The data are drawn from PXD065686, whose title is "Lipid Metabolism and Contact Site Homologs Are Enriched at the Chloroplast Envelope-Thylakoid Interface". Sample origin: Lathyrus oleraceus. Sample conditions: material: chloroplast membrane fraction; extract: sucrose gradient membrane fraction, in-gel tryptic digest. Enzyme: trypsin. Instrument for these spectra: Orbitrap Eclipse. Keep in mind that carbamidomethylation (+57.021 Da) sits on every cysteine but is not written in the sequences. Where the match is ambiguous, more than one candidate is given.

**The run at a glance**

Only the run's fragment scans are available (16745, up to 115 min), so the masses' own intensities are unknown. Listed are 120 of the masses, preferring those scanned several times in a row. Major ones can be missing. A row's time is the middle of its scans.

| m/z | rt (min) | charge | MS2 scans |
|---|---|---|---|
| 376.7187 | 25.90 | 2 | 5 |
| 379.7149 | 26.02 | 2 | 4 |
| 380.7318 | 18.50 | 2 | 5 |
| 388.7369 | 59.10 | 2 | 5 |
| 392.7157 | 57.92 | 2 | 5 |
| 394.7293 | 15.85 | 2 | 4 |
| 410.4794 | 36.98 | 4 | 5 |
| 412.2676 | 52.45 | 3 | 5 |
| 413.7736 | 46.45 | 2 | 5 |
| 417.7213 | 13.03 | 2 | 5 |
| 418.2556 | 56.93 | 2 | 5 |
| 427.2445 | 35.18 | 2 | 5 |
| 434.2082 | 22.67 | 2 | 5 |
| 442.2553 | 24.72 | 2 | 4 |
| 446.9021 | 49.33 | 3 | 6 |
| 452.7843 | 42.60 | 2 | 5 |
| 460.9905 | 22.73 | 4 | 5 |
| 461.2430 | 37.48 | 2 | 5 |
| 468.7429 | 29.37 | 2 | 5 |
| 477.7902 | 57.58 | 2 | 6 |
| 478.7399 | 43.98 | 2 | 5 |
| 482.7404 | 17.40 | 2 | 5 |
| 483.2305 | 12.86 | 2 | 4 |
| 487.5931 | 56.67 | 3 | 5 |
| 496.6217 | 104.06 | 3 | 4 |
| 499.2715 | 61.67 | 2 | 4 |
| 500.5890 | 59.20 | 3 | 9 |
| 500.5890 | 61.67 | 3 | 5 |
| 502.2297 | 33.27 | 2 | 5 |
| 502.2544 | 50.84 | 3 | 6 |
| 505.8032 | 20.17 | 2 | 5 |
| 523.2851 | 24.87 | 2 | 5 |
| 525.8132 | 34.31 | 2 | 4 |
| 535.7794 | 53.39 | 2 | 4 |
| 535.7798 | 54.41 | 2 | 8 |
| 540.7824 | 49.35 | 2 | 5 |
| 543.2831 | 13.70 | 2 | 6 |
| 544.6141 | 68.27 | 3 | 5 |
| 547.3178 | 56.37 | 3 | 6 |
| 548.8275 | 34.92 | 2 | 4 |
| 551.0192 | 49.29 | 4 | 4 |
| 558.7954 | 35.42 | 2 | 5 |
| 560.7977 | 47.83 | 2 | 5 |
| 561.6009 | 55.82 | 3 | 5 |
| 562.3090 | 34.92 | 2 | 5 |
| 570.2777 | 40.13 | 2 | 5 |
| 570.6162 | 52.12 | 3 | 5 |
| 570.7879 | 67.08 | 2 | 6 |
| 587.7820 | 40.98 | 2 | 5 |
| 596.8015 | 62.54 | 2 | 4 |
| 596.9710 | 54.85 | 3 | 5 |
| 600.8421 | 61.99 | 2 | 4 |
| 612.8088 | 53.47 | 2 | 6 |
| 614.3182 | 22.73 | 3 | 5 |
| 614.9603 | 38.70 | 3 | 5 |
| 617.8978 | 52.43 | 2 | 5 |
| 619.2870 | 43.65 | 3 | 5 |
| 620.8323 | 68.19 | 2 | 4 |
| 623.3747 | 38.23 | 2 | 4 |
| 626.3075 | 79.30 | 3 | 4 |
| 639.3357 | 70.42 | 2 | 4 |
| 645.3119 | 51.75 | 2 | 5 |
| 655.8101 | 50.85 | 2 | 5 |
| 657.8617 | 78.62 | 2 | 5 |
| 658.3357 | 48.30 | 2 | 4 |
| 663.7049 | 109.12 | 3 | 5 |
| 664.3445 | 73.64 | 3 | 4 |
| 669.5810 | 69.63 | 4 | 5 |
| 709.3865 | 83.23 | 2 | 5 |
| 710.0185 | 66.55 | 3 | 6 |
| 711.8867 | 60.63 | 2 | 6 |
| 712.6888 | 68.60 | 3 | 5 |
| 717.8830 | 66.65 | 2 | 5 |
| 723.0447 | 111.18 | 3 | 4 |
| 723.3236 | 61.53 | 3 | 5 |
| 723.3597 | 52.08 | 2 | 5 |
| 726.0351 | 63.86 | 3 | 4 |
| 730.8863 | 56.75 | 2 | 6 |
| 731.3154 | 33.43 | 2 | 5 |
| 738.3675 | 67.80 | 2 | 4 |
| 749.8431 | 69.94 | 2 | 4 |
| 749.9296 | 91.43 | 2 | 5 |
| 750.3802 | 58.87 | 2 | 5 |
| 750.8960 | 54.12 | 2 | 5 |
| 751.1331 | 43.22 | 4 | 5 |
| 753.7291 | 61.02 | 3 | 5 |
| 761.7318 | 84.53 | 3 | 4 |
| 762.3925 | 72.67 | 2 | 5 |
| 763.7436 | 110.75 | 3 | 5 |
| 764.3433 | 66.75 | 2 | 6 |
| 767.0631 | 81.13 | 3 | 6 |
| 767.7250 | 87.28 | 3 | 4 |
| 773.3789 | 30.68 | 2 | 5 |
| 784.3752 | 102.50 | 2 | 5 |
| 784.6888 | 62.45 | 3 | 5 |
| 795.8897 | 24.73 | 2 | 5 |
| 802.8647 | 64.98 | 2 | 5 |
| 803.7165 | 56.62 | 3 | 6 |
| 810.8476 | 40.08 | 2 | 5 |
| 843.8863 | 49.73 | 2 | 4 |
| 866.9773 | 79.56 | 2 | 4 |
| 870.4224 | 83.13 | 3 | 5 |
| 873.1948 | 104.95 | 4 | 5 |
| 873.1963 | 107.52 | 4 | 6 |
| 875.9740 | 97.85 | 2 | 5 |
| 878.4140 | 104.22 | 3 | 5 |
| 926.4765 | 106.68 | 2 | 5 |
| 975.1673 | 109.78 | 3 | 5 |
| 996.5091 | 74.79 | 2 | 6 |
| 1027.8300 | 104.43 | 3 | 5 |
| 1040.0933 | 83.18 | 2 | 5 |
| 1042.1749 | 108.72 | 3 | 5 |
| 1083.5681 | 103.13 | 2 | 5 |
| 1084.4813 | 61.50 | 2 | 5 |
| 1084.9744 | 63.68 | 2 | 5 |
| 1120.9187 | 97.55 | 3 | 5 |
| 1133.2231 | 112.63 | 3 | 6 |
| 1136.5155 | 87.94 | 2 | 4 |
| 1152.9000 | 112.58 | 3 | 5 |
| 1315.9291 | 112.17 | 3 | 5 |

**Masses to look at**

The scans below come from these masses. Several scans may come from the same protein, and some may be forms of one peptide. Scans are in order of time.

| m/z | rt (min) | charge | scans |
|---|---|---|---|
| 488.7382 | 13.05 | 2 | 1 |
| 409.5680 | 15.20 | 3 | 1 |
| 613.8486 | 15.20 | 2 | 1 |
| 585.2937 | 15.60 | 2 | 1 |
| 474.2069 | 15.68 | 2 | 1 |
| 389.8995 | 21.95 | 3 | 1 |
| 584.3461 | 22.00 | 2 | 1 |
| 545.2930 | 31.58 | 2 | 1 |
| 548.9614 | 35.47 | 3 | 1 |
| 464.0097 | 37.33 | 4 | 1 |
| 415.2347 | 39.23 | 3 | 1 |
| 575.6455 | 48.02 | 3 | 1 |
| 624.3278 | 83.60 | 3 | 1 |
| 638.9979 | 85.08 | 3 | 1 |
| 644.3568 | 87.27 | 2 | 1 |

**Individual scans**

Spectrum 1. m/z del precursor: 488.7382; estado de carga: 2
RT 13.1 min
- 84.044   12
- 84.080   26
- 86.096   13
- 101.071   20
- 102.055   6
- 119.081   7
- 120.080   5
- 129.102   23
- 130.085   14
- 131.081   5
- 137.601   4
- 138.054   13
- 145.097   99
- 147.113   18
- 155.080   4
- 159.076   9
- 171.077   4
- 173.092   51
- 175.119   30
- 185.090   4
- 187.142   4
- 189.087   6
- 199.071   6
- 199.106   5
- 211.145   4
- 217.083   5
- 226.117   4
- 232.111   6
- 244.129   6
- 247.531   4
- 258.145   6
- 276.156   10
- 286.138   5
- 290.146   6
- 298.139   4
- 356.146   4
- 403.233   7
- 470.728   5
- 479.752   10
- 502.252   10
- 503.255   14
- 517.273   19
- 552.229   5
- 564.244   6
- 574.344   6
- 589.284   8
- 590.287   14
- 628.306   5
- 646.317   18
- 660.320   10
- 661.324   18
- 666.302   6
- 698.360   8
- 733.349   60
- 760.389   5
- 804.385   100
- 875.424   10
Peptide call: TAASENIDR
Conf.: very strong
Also possible: none
Source protein: Light-regulated protein (KIW84_033132, A0A9D5AXL3)
Fragment ions:
- 84.044   12 immonium E-18
- 84.080   26 none
- 86.096   13 immonium L/I
- 101.071   20 none
- 102.055   6 immonium E
- 119.081   7 none
- 120.080   5 none
- 129.102   23 none
- 130.085   14 none
- 131.081   5 AS-28 internal
- 137.601   4 none
- 138.054   13 none
- 145.097   99 a2
- 147.113   18 none
- 155.080   4 b2-18
- 159.076   9 AS internal
- 171.077   4 none
- 173.092   51 b2
- 175.119   30 y1
- 185.090   4 none
- 187.142   4 none
- 189.087   6 SE-28 internal
- 199.071   6 SE-18 internal
- 199.106   5 none
- 211.145   4 none
- 217.083   5 SE internal
- 226.117   4 b3-18
- 232.111   6 none
- 244.129   6 b3
- 247.531   4 none
- 258.145   6 none
- 276.156   10 none
- 286.138   5 none
- 290.146   6 y2
- 298.139   4 none
- 356.146   4 none
- 403.233   7 y3
- 470.728   5 none
- 479.752   10 none
- 502.252   10 none
- 503.255   14 none
- 517.273   19 y4
- 552.229   5 none
- 564.244   6 none
- 574.344   6 none
- 589.284   8 none
- 590.287   14 none
- 628.306   5 y5-18
- 646.317   18 y5
- 660.320   10 none
- 661.324   18 none
- 666.302   6 none
- 698.360   8 none
- 733.349   60 y6
- 760.389   5 none
- 804.385   100 y7
- 875.424   10 y8

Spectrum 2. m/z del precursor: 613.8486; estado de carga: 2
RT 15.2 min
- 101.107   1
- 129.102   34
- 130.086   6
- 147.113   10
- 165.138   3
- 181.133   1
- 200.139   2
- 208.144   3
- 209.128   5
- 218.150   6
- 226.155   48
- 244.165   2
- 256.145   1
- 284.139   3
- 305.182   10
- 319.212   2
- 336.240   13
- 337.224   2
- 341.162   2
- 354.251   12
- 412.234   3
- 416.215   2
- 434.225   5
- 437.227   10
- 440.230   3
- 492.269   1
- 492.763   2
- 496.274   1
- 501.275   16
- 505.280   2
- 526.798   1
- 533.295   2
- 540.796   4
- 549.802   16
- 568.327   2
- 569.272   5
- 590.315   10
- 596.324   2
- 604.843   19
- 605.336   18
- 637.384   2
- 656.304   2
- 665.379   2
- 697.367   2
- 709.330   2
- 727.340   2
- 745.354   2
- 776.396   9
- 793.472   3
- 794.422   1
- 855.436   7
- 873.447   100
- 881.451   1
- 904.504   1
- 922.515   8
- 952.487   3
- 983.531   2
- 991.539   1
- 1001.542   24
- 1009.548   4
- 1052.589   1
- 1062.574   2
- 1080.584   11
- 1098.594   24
Peptide call: KPKPWGVESAK
Conf.: very strong
Also possible: none
Source protein: Rhodanese-like domain-containing protein 4 (KIW84_045442, A0A9D5ARR1)
Fragment ions:
- 101.107   1 a1
- 129.102   34 y1-18
- 130.086   6 y1-17
- 147.113   10 y1
- 165.138   3 none
- 181.133   1 none
- 200.139   2 y2-18
- 208.144   3 b2-18
- 209.128   5 b2-17
- 218.150   6 y2
- 226.155   48 b2
- 244.165   2 none
- 256.145   1 PW-28 internal
- 284.139   3 PW internal
- 305.182   10 y3
- 319.212   2 none
- 336.240   13 b3-18
- 337.224   2 b3-17
- 341.162   2 PWG internal
- 354.251   12 b3
- 412.234   3 KPW internal
- 416.215   2 y4-18
- 434.225   5 y4
- 437.227   10 y8(2+)
- 440.230   3 PWGV internal
- 492.269   1 y9-18(2+)
- 492.763   2 y9-17(2+)
- 496.274   1 b9-18(2+)
- 501.275   16 y9(2+)
- 505.280   2 b9(2+)
- 526.798   1 none
- 533.295   2 y5
- 540.796   4 b10(2+)
- 549.802   16 y10(2+)
- 568.327   2 none
- 569.272   5 PWGVE internal
- 590.315   10 y6
- 596.324   2 none
- 604.843   19 prec-18(2+)
- 605.336   18 prec-17(2+)
- 637.384   2 b5
- 656.304   2 PWGVES internal
- 665.379   2 PKPWGV internal
- 697.367   2 none
- 709.330   2 none
- 727.340   2 none
- 745.354   2 none
- 776.396   9 y7
- 793.472   3 b7
- 794.422   1 none
- 855.436   7 y8-18
- 873.447   100 y8
- 881.451   1 none
- 904.504   1 b8-18
- 922.515   8 b8
- 952.487   3 none
- 983.531   2 y9-18
- 991.539   1 b9-18
- 1001.542   24 y9
- 1009.548   4 b9
- 1052.589   1 a10
- 1062.574   2 b10-18
- 1080.584   11 b10
- 1098.594   24 y10

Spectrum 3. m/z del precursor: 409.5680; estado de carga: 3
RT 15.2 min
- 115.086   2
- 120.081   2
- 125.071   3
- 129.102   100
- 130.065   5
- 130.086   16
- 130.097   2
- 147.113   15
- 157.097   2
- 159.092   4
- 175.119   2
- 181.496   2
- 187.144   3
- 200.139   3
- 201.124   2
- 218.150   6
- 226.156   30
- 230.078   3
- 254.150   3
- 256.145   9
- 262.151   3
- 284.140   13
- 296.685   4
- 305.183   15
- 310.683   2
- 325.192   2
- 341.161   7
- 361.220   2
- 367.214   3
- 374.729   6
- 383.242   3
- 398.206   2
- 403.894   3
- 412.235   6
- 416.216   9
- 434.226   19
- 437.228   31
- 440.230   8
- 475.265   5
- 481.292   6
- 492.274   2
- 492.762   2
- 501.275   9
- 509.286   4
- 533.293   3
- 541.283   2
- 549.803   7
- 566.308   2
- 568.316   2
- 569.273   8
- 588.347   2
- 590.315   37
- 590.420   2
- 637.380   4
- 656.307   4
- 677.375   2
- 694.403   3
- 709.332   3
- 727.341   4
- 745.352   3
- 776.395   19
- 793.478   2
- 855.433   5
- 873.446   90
Same neutral mass as scan 2, in a different charge state and at about the same time. Recurring here: scan 2's y4, y5, y6, y7, y8, y8(2+), y9(2+) and y10(2+).
Peptide call: KPKPWGVESAK
Conf.: very strong
Also possible: none
Source protein: Rhodanese-like domain-containing protein 4 (KIW84_045442, A0A9D5ARR1)
Fragment ions:
- 115.086   2 none
- 120.081   2 none
- 125.071   3 none
- 129.102   100 y1-18
- 130.065   5 none
- 130.086   16 y1-17
- 130.097   2 none
- 147.113   15 y1
- 157.097   2 GV internal
- 159.092   4 immonium W
- 175.119   2 none
- 181.496   2 none
- 187.144   3 none
- 200.139   3 y2-18
- 201.124   2 y2-17
- 218.150   6 y2
- 226.156   30 b2
- 230.078   3 none
- 254.150   3 none
- 256.145   9 PW-28 internal
- 262.151   3 none
- 284.140   13 PW internal
- 296.685   4 none
- 305.183   15 y3
- 310.683   2 b5-17(2+)
- 325.192   2 none
- 341.161   7 PWG internal
- 361.220   2 none
- 367.214   3 none
- 374.729   6 none
- 383.242   3 none
- 398.206   2 none
- 403.894   3 prec-17(3+)
- 412.235   6 KPW internal
- 416.216   9 y4-18
- 434.226   19 y4
- 437.228   31 y8(2+)
- 440.230   8 PWGV internal
- 475.265   5 none
- 481.292   6 none
- 492.274   2 y9-18(2+)
- 492.762   2 y9-17(2+)
- 501.275   9 y9(2+)
- 509.286   4 PKPW internal
- 533.293   3 y5
- 541.283   2 none
- 549.803   7 y10(2+)
- 566.308   2 PKPWG internal
- 568.316   2 none
- 569.273   8 PWGVE internal
- 588.347   2 none
- 590.315   37 y6
- 590.420   2 none
- 637.380   4 b5
- 656.307   4 PWGVES internal
- 677.375   2 b6-17
- 694.403   3 b6
- 709.332   3 none
- 727.341   4 none
- 745.352   3 none
- 776.395   19 y7
- 793.478   2 b7
- 855.433   5 y8-18
- 873.446   90 y8

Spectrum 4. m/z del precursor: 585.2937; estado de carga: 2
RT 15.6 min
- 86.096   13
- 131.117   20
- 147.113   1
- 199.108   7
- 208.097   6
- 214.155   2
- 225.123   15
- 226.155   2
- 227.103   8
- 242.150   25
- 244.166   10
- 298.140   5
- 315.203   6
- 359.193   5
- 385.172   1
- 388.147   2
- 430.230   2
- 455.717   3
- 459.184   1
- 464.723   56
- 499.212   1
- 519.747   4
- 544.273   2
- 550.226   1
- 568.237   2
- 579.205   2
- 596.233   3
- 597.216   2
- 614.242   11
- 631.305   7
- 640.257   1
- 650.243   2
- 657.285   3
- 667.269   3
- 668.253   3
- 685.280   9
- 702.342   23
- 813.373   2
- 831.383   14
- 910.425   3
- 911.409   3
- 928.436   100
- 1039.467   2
Peptide call: LQPEASNDAPK
Conf.: very strong
Also possible: none
Source protein: Light-regulated protein (KIW84_033132, A0A9D5AXL3)
Fragment ions:
- 86.096   13 immonium L/I
- 131.117   20 none
- 147.113   1 y1
- 199.108   7 PE-28 internal
- 208.097   6 none
- 214.155   2 a2
- 225.123   15 b2-17
- 226.155   2 y2-18
- 227.103   8 PE internal
- 242.150   25 b2
- 244.166   10 y2
- 298.140   5 PEA internal
- 315.203   6 y3
- 359.193   5 none
- 385.172   1 PEAS internal
- 388.147   2 ASND internal
- 430.230   2 y4
- 455.717   3 y9-18(2+)
- 459.184   1 none
- 464.723   56 y9(2+)
- 499.212   1 PEASN internal
- 519.747   4 y10-18(2+)
- 544.273   2 y5
- 550.226   1 none
- 568.237   2 none
- 579.205   2 none
- 596.233   3 none
- 597.216   2 none
- 614.242   11 PEASND internal
- 631.305   7 y6
- 640.257   1 none
- 650.243   2 none
- 657.285   3 none
- 667.269   3 none
- 668.253   3 none
- 685.280   9 none
- 702.342   23 y7
- 813.373   2 y8-18
- 831.383   14 y8
- 910.425   3 y9-18
- 911.409   3 y9-17
- 928.436   100 y9
- 1039.467   2 y10-17

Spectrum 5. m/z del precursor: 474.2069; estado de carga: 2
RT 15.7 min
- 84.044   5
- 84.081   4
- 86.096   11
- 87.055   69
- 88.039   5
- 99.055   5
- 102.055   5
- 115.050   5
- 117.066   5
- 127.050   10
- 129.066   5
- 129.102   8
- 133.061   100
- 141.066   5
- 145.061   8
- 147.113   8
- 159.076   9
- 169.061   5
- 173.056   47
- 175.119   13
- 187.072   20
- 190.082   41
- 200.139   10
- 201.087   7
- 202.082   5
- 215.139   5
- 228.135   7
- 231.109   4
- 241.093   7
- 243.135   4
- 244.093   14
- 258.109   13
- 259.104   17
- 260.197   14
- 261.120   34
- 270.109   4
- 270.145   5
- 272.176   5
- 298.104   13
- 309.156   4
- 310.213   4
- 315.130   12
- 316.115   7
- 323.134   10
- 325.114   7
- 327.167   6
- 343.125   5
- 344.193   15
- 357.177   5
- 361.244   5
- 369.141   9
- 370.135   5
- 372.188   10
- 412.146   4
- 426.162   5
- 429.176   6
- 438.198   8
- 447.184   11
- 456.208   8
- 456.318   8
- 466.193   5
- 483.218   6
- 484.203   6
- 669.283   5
Peptide call: GSNLEGEAGN
Conf.: very strong
Also possible: none
Source protein: Protein FATTY ACID EXPORT 3, chloroplastic (KIW84_033921, A0A9D4XY60)
Fragment ions:
- 84.044   5 immonium E-18
- 84.081   4 none
- 86.096   11 immonium L/I
- 87.055   69 immonium N
- 88.039   5 none
- 99.055   5 none
- 102.055   5 immonium E
- 115.050   5 y1-18
- 117.066   5 a2
- 127.050   10 b2-18
- 129.066   5 AG internal
- 129.102   8 none
- 133.061   100 y1
- 141.066   5 none
- 145.061   8 b2
- 147.113   8 none
- 159.076   9 EG-28 internal
- 169.061   5 EG-18 internal
- 173.056   47 y2-17
- 175.119   13 none
- 187.072   20 EG internal
- 190.082   41 y2
- 200.139   10 NL-28 internal
- 201.087   7 EA internal
- 202.082   5 SN internal
- 215.139   5 LE-28 internal
- 228.135   7 NL internal
- 231.109   4 a3
- 241.093   7 b3-18
- 243.135   4 LE internal
- 244.093   14 y3-17
- 258.109   13 GEA internal
- 259.104   17 b3
- 260.197   14 none
- 261.120   34 y3
- 270.109   4 none
- 270.145   5 none
- 272.176   5 none
- 298.104   13 EGE-18 internal
- 309.156   4 none
- 310.213   4 none
- 315.130   12 GEAG internal
- 316.115   7 EGE internal
- 323.134   10 none
- 325.114   7 none
- 327.167   6 none
- 343.125   5 none
- 344.193   15 a4
- 357.177   5 NLE internal
- 361.244   5 none
- 369.141   9 none
- 370.135   5 none
- 372.188   10 b4
- 412.146   4 none
- 426.162   5 none
- 429.176   6 y5-18
- 438.198   8 none
- 447.184   11 y5
- 456.208   8 none
- 456.318   8 none
- 466.193   5 none
- 483.218   6 b5-18
- 484.203   6 b5-17
- 669.283   5 b7-18

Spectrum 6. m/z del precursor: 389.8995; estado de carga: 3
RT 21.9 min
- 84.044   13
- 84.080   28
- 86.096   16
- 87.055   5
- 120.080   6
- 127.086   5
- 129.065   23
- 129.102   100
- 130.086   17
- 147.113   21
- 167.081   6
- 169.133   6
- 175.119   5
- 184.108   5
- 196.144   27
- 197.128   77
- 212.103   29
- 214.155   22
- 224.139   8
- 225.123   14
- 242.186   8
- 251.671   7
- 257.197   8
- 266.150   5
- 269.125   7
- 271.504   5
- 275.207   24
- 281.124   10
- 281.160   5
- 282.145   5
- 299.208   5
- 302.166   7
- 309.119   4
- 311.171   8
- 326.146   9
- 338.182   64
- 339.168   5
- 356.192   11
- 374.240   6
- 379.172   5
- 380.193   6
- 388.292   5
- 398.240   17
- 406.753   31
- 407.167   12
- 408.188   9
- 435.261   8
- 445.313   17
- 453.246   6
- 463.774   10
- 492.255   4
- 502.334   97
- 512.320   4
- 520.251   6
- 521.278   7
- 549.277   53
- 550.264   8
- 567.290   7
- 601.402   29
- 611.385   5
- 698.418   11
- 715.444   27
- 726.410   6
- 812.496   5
Peptide call: QIGGPNVGGLKK
Conf.: very strong
Also possible: none
Source protein: Rhodanese-like domain-containing protein 4 (KIW84_045442, A0A9D5ARR1)
Fragment ions:
- 84.044   13 immonium Q-17
- 84.080   28 immonium K-17
- 86.096   16 immonium L/I
- 87.055   5 immonium N
- 120.080   6 none
- 127.086   5 none
- 129.065   23 none
- 129.102   100 y1-18
- 130.086   17 y1-17
- 147.113   21 y1
- 167.081   6 none
- 169.133   6 none
- 175.119   5 none
- 184.108   5 PN-28 internal
- 196.144   27 none
- 197.128   77 none
- 212.103   29 PN internal
- 214.155   22 a2
- 224.139   8 b2-18
- 225.123   14 b2-17
- 242.186   8 LK internal
- 251.671   7 y5(2+)
- 257.197   8 y2-18
- 266.150   5 none
- 269.125   7 GPN internal
- 271.504   5 none
- 275.207   24 y2
- 281.124   10 none
- 281.160   5 b3-18
- 282.145   5 b3-17
- 299.208   5 GLK internal
- 302.166   7 none
- 309.119   4 none
- 311.171   8 PNV internal
- 326.146   9 GGPN internal
- 338.182   64 b4-18
- 339.168   5 b4-17
- 356.192   11 b4
- 374.240   6 none
- 379.172   5 none
- 380.193   6 none
- 388.292   5 y3
- 398.240   17 y8-17(2+)
- 406.753   31 y8(2+)
- 407.167   12 none
- 408.188   9 none
- 435.261   8 y9(2+)
- 445.313   17 y4
- 453.246   6 b5
- 463.774   10 y10(2+)
- 492.255   4 none
- 502.334   97 y5
- 512.320   4 none
- 520.251   6 none
- 521.278   7 none
- 549.277   53 b6-18
- 550.264   8 b6-17
- 567.290   7 b6
- 601.402   29 y6
- 611.385   5 none
- 698.418   11 y7-17
- 715.444   27 y7
- 726.410   6 none
- 812.496   5 y8

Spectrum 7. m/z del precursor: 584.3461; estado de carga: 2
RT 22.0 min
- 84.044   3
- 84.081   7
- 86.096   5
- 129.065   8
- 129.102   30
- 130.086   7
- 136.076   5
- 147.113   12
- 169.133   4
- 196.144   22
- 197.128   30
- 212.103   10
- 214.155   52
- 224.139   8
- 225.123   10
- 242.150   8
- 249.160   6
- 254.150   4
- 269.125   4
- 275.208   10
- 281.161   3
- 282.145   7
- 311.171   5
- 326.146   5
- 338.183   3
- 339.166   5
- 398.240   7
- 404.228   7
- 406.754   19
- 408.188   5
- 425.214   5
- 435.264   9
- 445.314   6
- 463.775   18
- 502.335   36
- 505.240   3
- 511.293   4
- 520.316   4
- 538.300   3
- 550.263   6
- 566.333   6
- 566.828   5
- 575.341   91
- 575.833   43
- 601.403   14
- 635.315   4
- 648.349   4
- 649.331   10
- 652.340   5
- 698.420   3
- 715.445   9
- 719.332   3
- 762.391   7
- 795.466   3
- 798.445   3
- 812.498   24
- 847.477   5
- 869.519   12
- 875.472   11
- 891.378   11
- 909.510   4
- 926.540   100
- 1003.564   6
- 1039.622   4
The same neutral mass as scan 6, at another charge and at about the same time. Shared peaks include that scan's y4, y5, y6, y7, y8, y8(2+), y9(2+) and y10(2+).
Peptide call: QIGGPNVGGLKK
Conf.: very strong
Also possible: none
Source protein: Rhodanese-like domain-containing protein 4 (KIW84_045442, A0A9D5ARR1)
Fragment ions:
- 84.044   3 immonium Q-17
- 84.081   7 immonium K-17
- 86.096   5 immonium L/I
- 129.065   8 none
- 129.102   30 y1-18
- 130.086   7 y1-17
- 136.076   5 none
- 147.113   12 y1
- 169.133   4 none
- 196.144   22 none
- 197.128   30 none
- 212.103   10 PN internal
- 214.155   52 a2
- 224.139   8 b2-18
- 225.123   10 b2-17
- 242.150   8 b2
- 249.160   6 none
- 254.150   4 none
- 269.125   4 GPN internal
- 275.208   10 y2
- 281.161   3 b3-18
- 282.145   7 b3-17
- 311.171   5 PNV internal
- 326.146   5 GGPN internal
- 338.183   3 b4-18
- 339.166   5 b4-17
- 398.240   7 y8-17(2+)
- 404.228   7 none
- 406.754   19 y8(2+)
- 408.188   5 none
- 425.214   5 PNVGG internal
- 435.264   9 y9(2+)
- 445.314   6 y4
- 463.775   18 y10(2+)
- 502.335   36 y5
- 505.240   3 none
- 511.293   4 b11(2+)
- 520.316   4 y11(2+)
- 538.300   3 PNVGGL internal
- 550.263   6 b6-17
- 566.333   6 none
- 566.828   5 none
- 575.341   91 prec-18(2+)
- 575.833   43 prec-17(2+)
- 601.403   14 y6
- 635.315   4 none
- 648.349   4 b7-18
- 649.331   10 b7-17
- 652.340   5 none
- 698.420   3 y7-17
- 715.445   9 y7
- 719.332   3 none
- 762.391   7 b9-18
- 795.466   3 y8-17
- 798.445   3 none
- 812.498   24 y8
- 847.477   5 none
- 869.519   12 y9
- 875.472   11 b10-18
- 891.378   11 none
- 909.510   4 y10-17
- 926.540   100 y10
- 1003.564   6 b11-18
- 1039.622   4 y11

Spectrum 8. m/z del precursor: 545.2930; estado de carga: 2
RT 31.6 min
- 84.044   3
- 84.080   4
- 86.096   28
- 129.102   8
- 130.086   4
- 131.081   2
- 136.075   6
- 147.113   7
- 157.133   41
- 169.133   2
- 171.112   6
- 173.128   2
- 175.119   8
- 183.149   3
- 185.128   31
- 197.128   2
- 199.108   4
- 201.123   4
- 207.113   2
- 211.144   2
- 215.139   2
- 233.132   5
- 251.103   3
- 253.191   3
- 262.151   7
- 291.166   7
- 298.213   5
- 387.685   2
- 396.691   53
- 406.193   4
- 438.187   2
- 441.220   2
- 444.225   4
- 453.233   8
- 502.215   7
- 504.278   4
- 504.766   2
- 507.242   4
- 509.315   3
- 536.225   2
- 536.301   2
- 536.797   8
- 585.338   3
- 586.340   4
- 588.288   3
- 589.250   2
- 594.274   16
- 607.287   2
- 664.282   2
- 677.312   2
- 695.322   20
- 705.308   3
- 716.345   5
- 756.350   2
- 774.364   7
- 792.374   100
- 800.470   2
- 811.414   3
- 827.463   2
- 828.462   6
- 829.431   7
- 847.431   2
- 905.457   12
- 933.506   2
Peptide call: ALLPTSTN(+0.98)SGK
Conf.: very strong
Also possible: none
Source protein: Rhodanese-like domain-containing protein 4 (KIW84_045442, A0A9D5ARR1)
Fragment ions:
- 84.044   3 none
- 84.080   4 immonium K-17
- 86.096   28 immonium L/I
- 129.102   8 y1-18
- 130.086   4 y1-17
- 131.081   2 none
- 136.075   6 none
- 147.113   7 y1
- 157.133   41 a2
- 169.133   2 none
- 171.112   6 PT-28 internal
- 173.128   2 none
- 175.119   8 none
- 183.149   3 LP-28 internal
- 185.128   31 b2
- 197.128   2 none
- 199.108   4 PT internal
- 201.123   4 none
- 207.113   2 none
- 211.144   2 LP internal
- 215.139   2 none
- 233.132   5 none
- 251.103   3 none
- 253.191   3 none
- 262.151   7 none
- 291.166   7 y3
- 298.213   5 b3
- 387.685   2 y8-18(2+)
- 396.691   53 y8(2+)
- 406.193   4 y4
- 438.187   2 none
- 441.220   2 none
- 444.225   4 y9-18(2+)
- 453.233   8 y9(2+)
- 502.215   7 PTSTN(+0.98) internal
- 504.278   4 none
- 504.766   2 none
- 507.242   4 y5
- 509.315   3 none
- 536.225   2 none
- 536.301   2 none
- 536.797   8 none
- 585.338   3 none
- 586.340   4 none
- 588.288   3 none
- 589.250   2 PTSTN(+0.98)S internal
- 594.274   16 y6
- 607.287   2 none
- 664.282   2 none
- 677.312   2 y7-18
- 695.322   20 y7
- 705.308   3 none
- 716.345   5 none
- 756.350   2 none
- 774.364   7 y8-18
- 792.374   100 y8
- 800.470   2 none
- 811.414   3 none
- 827.463   2 none
- 828.462   6 none
- 829.431   7 none
- 847.431   2 none
- 905.457   12 y9
- 933.506   2 none

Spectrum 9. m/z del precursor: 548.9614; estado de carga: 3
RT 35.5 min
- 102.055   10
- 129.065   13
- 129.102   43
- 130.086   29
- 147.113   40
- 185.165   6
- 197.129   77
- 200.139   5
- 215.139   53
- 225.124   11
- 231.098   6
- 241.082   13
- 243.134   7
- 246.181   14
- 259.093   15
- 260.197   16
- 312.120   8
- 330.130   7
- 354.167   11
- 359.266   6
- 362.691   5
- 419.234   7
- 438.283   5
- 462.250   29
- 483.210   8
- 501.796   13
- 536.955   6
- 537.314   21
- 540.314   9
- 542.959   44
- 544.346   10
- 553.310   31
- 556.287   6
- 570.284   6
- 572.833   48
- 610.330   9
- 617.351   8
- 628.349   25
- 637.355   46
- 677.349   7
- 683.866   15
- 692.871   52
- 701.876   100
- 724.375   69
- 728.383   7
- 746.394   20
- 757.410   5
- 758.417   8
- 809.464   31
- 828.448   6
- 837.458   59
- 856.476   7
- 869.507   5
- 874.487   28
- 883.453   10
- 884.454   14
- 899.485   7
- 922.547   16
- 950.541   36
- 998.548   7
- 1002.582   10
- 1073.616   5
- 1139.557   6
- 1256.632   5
Peptide call: EIEEAAKKEEELVK
Conf.: very strong
Also possible: none
Source protein: Photosynthetic NDH subunit of subcomplex B 4, chloroplastic (KIW84_055528, A0A9D5AFW4)
Fragment ions:
- 102.055   10 a1
- 129.065   13 none
- 129.102   43 y1-18
- 130.086   29 y1-17
- 147.113   40 y1
- 185.165   6 none
- 197.129   77 none
- 200.139   5 AK internal
- 215.139   53 a2
- 225.124   11 b2-18
- 231.098   6 EE-28 internal
- 241.082   13 EE-18 internal
- 243.134   7 b2
- 246.181   14 y2
- 259.093   15 EE internal
- 260.197   16 none
- 312.120   8 EEA-18 internal
- 330.130   7 EEA internal
- 354.167   11 b3-18
- 359.266   6 y3
- 362.691   5 none
- 419.234   7 none
- 438.283   5 none
- 462.250   29 none
- 483.210   8 b4-18
- 501.796   13 y8(2+)
- 536.955   6 none
- 537.314   21 y9(2+)
- 540.314   9 none
- 542.959   44 prec-18(3+)
- 544.346   10 none
- 553.310   31 none
- 556.287   6 none
- 570.284   6 b10-18(2+)
- 572.833   48 y10(2+)
- 610.330   9 none
- 617.351   8 y5
- 628.349   25 y11-18(2+)
- 637.355   46 y11(2+)
- 677.349   7 none
- 683.866   15 none
- 692.871   52 y12-18(2+)
- 701.876   100 y12(2+)
- 724.375   69 none
- 728.383   7 y6-18
- 746.394   20 y6
- 757.410   5 none
- 758.417   8 y13(2+)
- 809.464   31 none
- 828.448   6 none
- 837.458   59 none
- 856.476   7 y7-18
- 869.507   5 none
- 874.487   28 y7
- 883.453   10 none
- 884.454   14 none
- 899.485   7 b8
- 922.547   16 none
- 950.541   36 none
- 998.548   7 none
- 1002.582   10 y8
- 1073.616   5 y9
- 1139.557   6 b10-18
- 1256.632   5 none
Looks chimeric with: RAPIDGNLLK (2+, m/z 548.83): y2 260.20, b4 438.28, y5 544.35, b5 553.31, b6 610.33, b7 724.38, b8 837.46, y8 869.51, b9 950.54

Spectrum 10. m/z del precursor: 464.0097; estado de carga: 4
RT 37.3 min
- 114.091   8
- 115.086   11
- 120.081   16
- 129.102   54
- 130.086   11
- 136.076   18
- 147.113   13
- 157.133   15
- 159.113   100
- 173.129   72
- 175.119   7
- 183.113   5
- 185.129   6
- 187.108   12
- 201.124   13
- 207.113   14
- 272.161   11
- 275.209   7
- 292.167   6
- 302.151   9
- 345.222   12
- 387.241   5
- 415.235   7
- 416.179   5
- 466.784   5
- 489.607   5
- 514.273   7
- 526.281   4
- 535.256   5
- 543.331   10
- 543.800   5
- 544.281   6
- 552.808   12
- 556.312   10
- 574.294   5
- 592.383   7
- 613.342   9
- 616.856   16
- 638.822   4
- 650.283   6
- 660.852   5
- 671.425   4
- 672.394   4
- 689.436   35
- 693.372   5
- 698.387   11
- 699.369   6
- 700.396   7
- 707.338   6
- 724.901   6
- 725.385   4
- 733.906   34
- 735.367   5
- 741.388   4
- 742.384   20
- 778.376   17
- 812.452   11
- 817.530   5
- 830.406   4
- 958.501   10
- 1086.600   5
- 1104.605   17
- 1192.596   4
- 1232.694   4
Peptide call: SVSIAYKGDDKPGFLKK
Conf.: very strong
Also possible: none
Source protein: Rhodanese-like domain-containing protein 4 (KIW84_045442, A0A9D5ARR1)
Fragment ions:
- 114.091   8 none
- 115.086   11 none
- 120.081   16 immonium F
- 129.102   54 y1-18
- 130.086   11 y1-17
- 136.076   18 immonium Y
- 147.113   13 y1
- 157.133   15 IA-28 internal
- 159.113   100 a2
- 173.129   72 SI-28 internal
- 175.119   7 none
- 183.113   5 SI-18 internal
- 185.129   6 IA internal
- 187.108   12 b2
- 201.124   13 SI internal
- 207.113   14 none
- 272.161   11 SIA internal
- 275.209   7 y2
- 292.167   6 YK internal
- 302.151   9 PGF internal
- 345.222   12 y6(2+)
- 387.241   5 none
- 415.235   7 PGFL internal
- 416.179   5 KGDD internal
- 466.784   5 y8(2+)
- 489.607   5 y13(3+)
- 514.273   7 none
- 526.281   4 none
- 535.256   5 none
- 543.331   10 PGFLK internal
- 543.800   5 y10-18(2+)
- 544.281   6 none
- 552.808   12 y10(2+)
- 556.312   10 y15(3+)
- 574.294   5 none
- 592.383   7 y5
- 613.342   9 none
- 616.856   16 y11(2+)
- 638.822   4 none
- 650.283   6 none
- 660.852   5 none
- 671.425   4 none
- 672.394   4 none
- 689.436   35 y6
- 693.372   5 none
- 698.387   11 y12(2+)
- 699.369   6 none
- 700.396   7 none
- 707.338   6 none
- 724.901   6 y13-18(2+)
- 725.385   4 y13-17(2+)
- 733.906   34 y13(2+)
- 735.367   5 none
- 741.388   4 none
- 742.384   20 none
- 778.376   17 none
- 812.452   11 none
- 817.530   5 y7
- 830.406   4 none
- 958.501   10 none
- 1086.600   5 y10-18
- 1104.605   17 y10
- 1192.596   4 none
- 1232.694   4 y11

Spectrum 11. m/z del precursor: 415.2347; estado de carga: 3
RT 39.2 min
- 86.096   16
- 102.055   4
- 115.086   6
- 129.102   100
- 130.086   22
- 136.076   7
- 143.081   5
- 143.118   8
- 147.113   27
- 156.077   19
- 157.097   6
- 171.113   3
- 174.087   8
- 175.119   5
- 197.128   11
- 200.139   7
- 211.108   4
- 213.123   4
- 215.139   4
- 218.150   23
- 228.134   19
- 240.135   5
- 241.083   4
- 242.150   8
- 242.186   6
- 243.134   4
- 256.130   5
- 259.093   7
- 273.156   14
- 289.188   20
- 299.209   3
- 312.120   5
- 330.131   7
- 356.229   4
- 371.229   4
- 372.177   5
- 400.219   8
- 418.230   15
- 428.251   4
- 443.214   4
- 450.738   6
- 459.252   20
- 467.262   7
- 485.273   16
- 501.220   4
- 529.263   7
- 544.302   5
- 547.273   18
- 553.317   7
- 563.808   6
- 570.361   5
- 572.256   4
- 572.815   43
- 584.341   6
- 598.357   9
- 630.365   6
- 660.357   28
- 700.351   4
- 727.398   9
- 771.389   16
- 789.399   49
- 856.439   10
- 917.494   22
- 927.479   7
Peptide call: VGGLKEIEEAAK
Conf.: very strong
Also possible: none
Source protein: Photosynthetic NDH subunit of subcomplex B 4, chloroplastic (KIW84_055528, A0A9D5AFW4)
Fragment ions:
- 86.096   16 immonium L/I
- 102.055   4 immonium E
- 115.086   6 AA-28 internal
- 129.102   100 a2
- 130.086   22 y1-17
- 136.076   7 none
- 143.081   5 AA internal
- 143.118   8 GL-28 internal
- 147.113   27 y1
- 156.077   19 none
- 157.097   6 b2
- 171.113   3 GL internal
- 174.087   8 none
- 175.119   5 none
- 197.128   11 none
- 200.139   7 y2-18
- 211.108   4 none
- 213.123   4 none
- 215.139   4 EI-28 internal
- 218.150   23 y2
- 228.134   19 GGL internal
- 240.135   5 none
- 241.083   4 EE-18 internal
- 242.150   8 none
- 242.186   6 LK internal
- 243.134   4 EI internal
- 256.130   5 none
- 259.093   7 EE internal
- 273.156   14 none
- 289.188   20 y3
- 299.209   3 GLK internal
- 312.120   5 EEA-18 internal
- 330.131   7 EEA internal
- 356.229   4 GGLK internal
- 371.229   4 LKE internal
- 372.177   5 EIE internal
- 400.219   8 y4-18
- 418.230   15 y4
- 428.251   4 GLKE internal
- 443.214   4 IEEA internal
- 450.738   6 y8-17(2+)
- 459.252   20 y8(2+)
- 467.262   7 none
- 485.273   16 none
- 501.220   4 EIEE internal
- 529.263   7 y5-18
- 544.302   5 y10(2+)
- 547.273   18 y5
- 553.317   7 none
- 563.808   6 y11-18(2+)
- 570.361   5 none
- 572.256   4 none
- 572.815   43 y11(2+)
- 584.341   6 b6
- 598.357   9 none
- 630.365   6 none
- 660.357   28 y6
- 700.351   4 none
- 727.398   9 none
- 771.389   16 y7-18
- 789.399   49 y7
- 856.439   10 none
- 917.494   22 y8
- 927.479   7 none

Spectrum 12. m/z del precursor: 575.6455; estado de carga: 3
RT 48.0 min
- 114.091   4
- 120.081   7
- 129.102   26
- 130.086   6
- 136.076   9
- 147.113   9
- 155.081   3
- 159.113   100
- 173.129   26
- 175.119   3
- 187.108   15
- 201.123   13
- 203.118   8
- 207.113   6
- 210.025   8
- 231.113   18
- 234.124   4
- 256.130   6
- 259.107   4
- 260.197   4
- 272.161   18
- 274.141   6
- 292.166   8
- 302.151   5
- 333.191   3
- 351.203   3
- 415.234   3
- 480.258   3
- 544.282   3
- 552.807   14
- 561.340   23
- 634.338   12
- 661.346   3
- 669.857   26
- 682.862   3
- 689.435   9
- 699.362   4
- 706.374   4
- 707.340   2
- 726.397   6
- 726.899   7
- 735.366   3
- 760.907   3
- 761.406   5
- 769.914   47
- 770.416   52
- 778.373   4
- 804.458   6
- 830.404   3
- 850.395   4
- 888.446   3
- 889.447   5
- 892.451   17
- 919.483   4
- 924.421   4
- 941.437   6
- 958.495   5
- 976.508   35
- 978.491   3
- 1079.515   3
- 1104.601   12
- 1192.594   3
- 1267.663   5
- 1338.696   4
Against scan 10, this peptide measures about 128.10 Da lighter. Recurring here: that scan's b2 and y1. Moved by the same mass, divided by the ion's charge: scan 10's y6 to 561.34 (y5 here), y7 to 689.44 (y6 here), y10 to 976.51 (y9 here), y11 to 1104.60 (y10 here), y11(2+) to 552.81 (y10(2+) here).
Peptide call: SVSIAYKGDDKPGFLK
Conf.: very strong
Also possible: none
Source protein: Rhodanese-like domain-containing protein 4 (KIW84_045442, A0A9D5ARR1)
Fragment ions:
- 114.091   4 none
- 120.081   7 immonium F
- 129.102   26 y1-18
- 130.086   6 y1-17
- 136.076   9 immonium Y
- 147.113   9 y1
- 155.081   3 PG internal
- 159.113   100 a2
- 173.129   26 SI-28 internal
- 175.119   3 none
- 187.108   15 b2
- 201.123   13 SI internal
- 203.118   8 none
- 207.113   6 none
- 210.025   8 none
- 231.113   18 none
- 234.124   4 none
- 256.130   6 b3-18
- 259.107   4 none
- 260.197   4 y2
- 272.161   18 SIA internal
- 274.141   6 b3
- 292.166   8 YK internal
- 302.151   5 PGF internal
- 333.191   3 none
- 351.203   3 none
- 415.234   3 PGFL internal
- 480.258   3 none
- 544.282   3 none
- 552.807   14 y10(2+)
- 561.340   23 y5
- 634.338   12 y11(2+)
- 661.346   3 y12-17(2+)
- 669.857   26 y12(2+)
- 682.862   3 none
- 689.435   9 y6
- 699.362   4 none
- 706.374   4 none
- 707.340   2 none
- 726.397   6 y13(2+)
- 726.899   7 y13(2+) 13C
- 735.366   3 none
- 760.907   3 y14-18(2+)
- 761.406   5 y14-17(2+)
- 769.914   47 y14(2+)
- 770.416   52 y14(2+) 13C
- 778.373   4 none
- 804.458   6 y7
- 830.404   3 none
- 850.395   4 none
- 888.446   3 none
- 889.447   5 none
- 892.451   17 none
- 919.483   4 y8
- 924.421   4 none
- 941.437   6 none
- 958.495   5 y9-18
- 976.508   35 y9
- 978.491   3 none
- 1079.515   3 none
- 1104.601   12 y10
- 1192.594   3 none
- 1267.663   5 y11
- 1338.696   4 y12

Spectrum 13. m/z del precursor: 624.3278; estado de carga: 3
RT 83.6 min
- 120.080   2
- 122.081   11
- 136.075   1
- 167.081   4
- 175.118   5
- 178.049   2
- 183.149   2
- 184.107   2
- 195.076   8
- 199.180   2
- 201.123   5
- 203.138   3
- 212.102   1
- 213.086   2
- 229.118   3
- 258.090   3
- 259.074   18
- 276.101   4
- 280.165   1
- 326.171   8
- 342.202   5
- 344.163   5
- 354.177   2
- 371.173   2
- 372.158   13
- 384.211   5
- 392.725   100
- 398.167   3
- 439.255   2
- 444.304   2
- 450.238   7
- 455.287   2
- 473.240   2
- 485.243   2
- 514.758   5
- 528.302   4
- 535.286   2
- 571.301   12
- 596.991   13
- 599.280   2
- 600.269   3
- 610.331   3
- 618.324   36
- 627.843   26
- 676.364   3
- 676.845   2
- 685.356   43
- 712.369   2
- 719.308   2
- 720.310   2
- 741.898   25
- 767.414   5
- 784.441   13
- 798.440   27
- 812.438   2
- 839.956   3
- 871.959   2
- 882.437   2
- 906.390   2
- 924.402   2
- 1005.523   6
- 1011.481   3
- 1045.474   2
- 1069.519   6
Peptide call: QM(+15.99)LLDLLEDPNEIRR
Conf.: very strong
Also possible: none
Source protein: Magnesium transporter (KIW84_057140, A0A9D4X523)
Fragment ions:
- 120.080   2 none
- 122.081   11 none
- 136.075   1 none
- 167.081   4 none
- 175.118   5 y1
- 178.049   2 none
- 183.149   2 none
- 184.107   2 none
- 195.076   8 none
- 199.180   2 none
- 201.123   5 LD-28 internal
- 203.138   3 none
- 212.102   1 b2-64
- 213.086   2 DP internal
- 229.118   3 LD internal
- 258.090   3 b2-18
- 259.074   18 b2-17
- 276.101   4 b2
- 280.165   1 none
- 326.171   8 none
- 342.202   5 LLD internal
- 344.163   5 none
- 354.177   2 none
- 371.173   2 b3-18
- 372.158   13 b3-17
- 384.211   5 y6-17(2+)
- 392.725   100 y6(2+)
- 398.167   3 none
- 439.255   2 none
- 444.304   2 y3
- 450.238   7 y7(2+)
- 455.287   2 LLDL internal
- 473.240   2 none
- 485.243   2 b4-17
- 514.758   5 y8(2+)
- 528.302   4 none
- 535.286   2 none
- 571.301   12 y9(2+)
- 596.991   13 none
- 599.280   2 b5-18
- 600.269   3 b5-17
- 610.331   3 PNEIR internal
- 618.324   36 prec-18(3+)
- 627.843   26 y10(2+)
- 676.364   3 none
- 676.845   2 y11-17(2+)
- 685.356   43 y11(2+)
- 712.369   2 b6-18
- 719.308   2 none
- 720.310   2 none
- 741.898   25 y12(2+)
- 767.414   5 y6-17
- 784.441   13 y6
- 798.440   27 y13(2+)
- 812.438   2 none
- 839.956   3 y14-64(2+)
- 871.959   2 y14(2+)
- 882.437   2 y7-17
- 906.390   2 none
- 924.402   2 none
- 1005.523   6 none
- 1011.481   3 y8-17
- 1045.474   2 none
- 1069.519   6 b9-18

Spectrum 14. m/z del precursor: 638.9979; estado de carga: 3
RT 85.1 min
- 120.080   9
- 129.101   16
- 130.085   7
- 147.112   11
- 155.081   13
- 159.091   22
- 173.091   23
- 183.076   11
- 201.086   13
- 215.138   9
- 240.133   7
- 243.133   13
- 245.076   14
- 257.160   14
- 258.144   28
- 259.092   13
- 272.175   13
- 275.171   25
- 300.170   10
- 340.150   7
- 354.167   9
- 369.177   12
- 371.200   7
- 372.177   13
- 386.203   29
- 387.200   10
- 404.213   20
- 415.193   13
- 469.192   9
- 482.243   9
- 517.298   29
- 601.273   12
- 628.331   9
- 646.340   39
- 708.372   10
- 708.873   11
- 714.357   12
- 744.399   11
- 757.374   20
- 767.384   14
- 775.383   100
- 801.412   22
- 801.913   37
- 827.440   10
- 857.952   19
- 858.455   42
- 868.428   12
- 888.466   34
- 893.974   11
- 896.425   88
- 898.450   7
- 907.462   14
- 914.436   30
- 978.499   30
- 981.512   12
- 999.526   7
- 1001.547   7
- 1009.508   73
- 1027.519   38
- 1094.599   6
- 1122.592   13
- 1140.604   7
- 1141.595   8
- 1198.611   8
Peptide call: EALWREELIEEIEQK
Conf.: very strong
Also possible: none
Source protein: Photosynthetic NDH subunit of subcomplex B 4, chloroplastic (KIW84_055528, A0A9D5AFW4)
Fragment ions:
- 120.080   9 none
- 129.101   16 y1-18
- 130.085   7 y1-17
- 147.112   11 y1
- 155.081   13 none
- 159.091   22 immonium W
- 173.091   23 a2
- 183.076   11 b2-18
- 201.086   13 b2
- 215.138   9 EL-28 internal
- 240.133   7 none
- 243.133   13 EL internal
- 245.076   14 none
- 257.160   14 y2-18
- 258.144   28 y2-17
- 259.092   13 EE internal
- 272.175   13 LW-28 internal
- 275.171   25 y2
- 300.170   10 LW internal
- 340.150   7 none
- 354.167   9 EEL-18 internal
- 369.177   12 none
- 371.200   7 none
- 372.177   13 EEL internal
- 386.203   29 y3-18
- 387.200   10 none
- 404.213   20 y3
- 415.193   13 REE internal
- 469.192   9 none
- 482.243   9 b4-18
- 517.298   29 y4
- 601.273   12 WREE internal
- 628.331   9 y5-18
- 646.340   39 y5
- 708.372   10 y11(2+)
- 708.873   11 y11(2+) 13C
- 714.357   12 none
- 744.399   11 none
- 757.374   20 y6-18
- 767.384   14 b6-18
- 775.383   100 y6
- 801.412   22 y12(2+)
- 801.913   37 y12(2+) 13C
- 827.440   10 none
- 857.952   19 y13(2+)
- 858.455   42 none
- 868.428   12 none
- 888.466   34 y7
- 893.974   11 none
- 896.425   88 b7-18
- 898.450   7 none
- 907.462   14 none
- 914.436   30 b7
- 978.499   30 none
- 981.512   12 none
- 999.526   7 a8
- 1001.547   7 y8
- 1009.508   73 b8-18
- 1027.519   38 b8
- 1094.599   6 none
- 1122.592   13 b9-18
- 1140.604   7 b9
- 1141.595   8 none
- 1198.611   8 none

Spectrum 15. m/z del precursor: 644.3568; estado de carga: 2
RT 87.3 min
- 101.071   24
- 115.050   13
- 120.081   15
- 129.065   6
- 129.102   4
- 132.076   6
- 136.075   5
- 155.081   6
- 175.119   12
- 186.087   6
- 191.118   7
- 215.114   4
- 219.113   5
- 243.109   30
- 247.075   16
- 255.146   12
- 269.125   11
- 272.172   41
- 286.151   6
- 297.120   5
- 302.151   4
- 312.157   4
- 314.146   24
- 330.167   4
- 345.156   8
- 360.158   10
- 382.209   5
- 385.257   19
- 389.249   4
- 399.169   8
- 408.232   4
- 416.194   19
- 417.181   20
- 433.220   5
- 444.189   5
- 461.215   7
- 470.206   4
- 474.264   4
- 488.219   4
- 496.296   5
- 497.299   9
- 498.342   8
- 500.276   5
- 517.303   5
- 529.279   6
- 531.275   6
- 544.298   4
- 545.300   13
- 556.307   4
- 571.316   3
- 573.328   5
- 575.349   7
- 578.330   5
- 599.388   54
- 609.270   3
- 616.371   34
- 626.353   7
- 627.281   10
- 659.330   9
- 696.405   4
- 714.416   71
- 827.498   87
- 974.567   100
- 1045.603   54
Peptide call: GGQAFLDTLLPR
Conf.: very strong
Also possible: none
Source protein: Magnesium transporter (KIW84_057140, A0A9D4X523)
Fragment ions:
- 101.071   24 immonium Q
- 115.050   13 b2
- 120.081   15 immonium F
- 129.065   6 none
- 129.102   4 none
- 132.076   6 none
- 136.075   5 none
- 155.081   6 none
- 175.119   12 y1
- 186.087   6 GQ internal
- 191.118   7 AF-28 internal
- 215.114   4 a3
- 219.113   5 AF internal
- 243.109   30 b3
- 247.075   16 none
- 255.146   12 y2-17
- 269.125   11 none
- 272.172   41 y2
- 286.151   6 a4
- 297.120   5 b4-17
- 302.151   4 none
- 312.157   4 LDT-18 internal
- 314.146   24 b4
- 330.167   4 LDT internal
- 345.156   8 none
- 360.158   10 none
- 382.209   5 none
- 385.257   19 y3
- 389.249   4 none
- 399.169   8 none
- 408.232   4 none
- 416.194   19 none
- 417.181   20 none
- 433.220   5 a5
- 444.189   5 b5-17
- 461.215   7 b5
- 470.206   4 none
- 474.264   4 none
- 488.219   4 none
- 496.296   5 none
- 497.299   9 none
- 498.342   8 y4
- 500.276   5 none
- 517.303   5 none
- 529.279   6 none
- 531.275   6 none
- 544.298   4 none
- 545.300   13 none
- 556.307   4 none
- 571.316   3 none
- 573.328   5 none
- 575.349   7 none
- 578.330   5 y10-18(2+)
- 599.388   54 y5
- 609.270   3 none
- 616.371   34 none
- 626.353   7 none
- 627.281   10 none
- 659.330   9 none
- 696.405   4 y6-18
- 714.416   71 y6
- 827.498   87 y7
- 974.567   100 y8
- 1045.603   54 y9

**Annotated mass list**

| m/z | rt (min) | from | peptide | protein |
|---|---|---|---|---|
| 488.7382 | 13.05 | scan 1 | TAASENIDR | Light-regulated protein (A0A9D5AXL3) |
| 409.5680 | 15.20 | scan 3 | KPKPWGVESAK | Rhodanese-like domain-containing protein 4 (A0A9D5ARR1) |
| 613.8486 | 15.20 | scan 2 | KPKPWGVESAK | Rhodanese-like domain-containing protein 4 (A0A9D5ARR1) |
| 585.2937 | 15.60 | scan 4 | LQPEASNDAPK | Light-regulated protein (A0A9D5AXL3) |
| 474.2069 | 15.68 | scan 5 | GSNLEGEAGN | Protein FATTY ACID EXPORT 3, chloroplastic (A0A9D4XY60) |
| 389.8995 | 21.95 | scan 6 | QIGGPNVGGLKK | Rhodanese-like domain-containing protein 4 (A0A9D5ARR1) |
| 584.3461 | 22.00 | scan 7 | QIGGPNVGGLKK | Rhodanese-like domain-containing protein 4 (A0A9D5ARR1) |
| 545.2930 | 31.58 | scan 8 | ALLPTSTN(+0.98)SGK | Rhodanese-like domain-containing protein 4 (A0A9D5ARR1) |
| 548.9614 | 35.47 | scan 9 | EIEEAAKKEEELVK | Photosynthetic NDH subunit of subcomplex B 4, chloroplastic (A0A9D5AFW4) |
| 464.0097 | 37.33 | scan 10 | SVSIAYKGDDKPGFLKK | Rhodanese-like domain-containing protein 4 (A0A9D5ARR1) |
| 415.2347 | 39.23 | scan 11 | VGGLKEIEEAAK | Photosynthetic NDH subunit of subcomplex B 4, chloroplastic (A0A9D5AFW4) |
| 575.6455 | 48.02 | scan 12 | SVSIAYKGDDKPGFLK | Rhodanese-like domain-containing protein 4 (A0A9D5ARR1) |
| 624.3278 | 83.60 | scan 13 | QM(+15.99)LLDLLEDPNEIRR | Magnesium transporter (A0A9D4X523) |
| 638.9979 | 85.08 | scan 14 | EALWREELIEEIEQK | Photosynthetic NDH subunit of subcomplex B 4, chloroplastic (A0A9D5AFW4) |
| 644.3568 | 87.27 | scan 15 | GGQAFLDTLLPR | Magnesium transporter (A0A9D4X523) |

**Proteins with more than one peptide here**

- Scans 1 and 4: 2 peptides of Light-regulated protein (KIW84_033132, A0A9D5AXL3). These scans cover residues 89-108 of its 142 residues.
- Scans 2, 3, 6, 7, 8, 10 and 12: 5 peptides of Rhodanese-like domain-containing protein 4 (KIW84_045442, A0A9D5ARR1). These scans cover residues 133-143, 168-179, 181-197 and 359-369 of its 492 residues.
- Scans 9, 11 and 14: 3 peptides of Photosynthetic NDH subunit of subcomplex B 4, chloroplastic (KIW84_055528, A0A9D5AFW4). These scans cover residues 154-187 of its 187 residues.
- Scans 13 and 15: 2 peptides of Magnesium transporter (KIW84_057140, A0A9D4X523). These scans cover residues 204-215 and 294-308 of its 453 residues.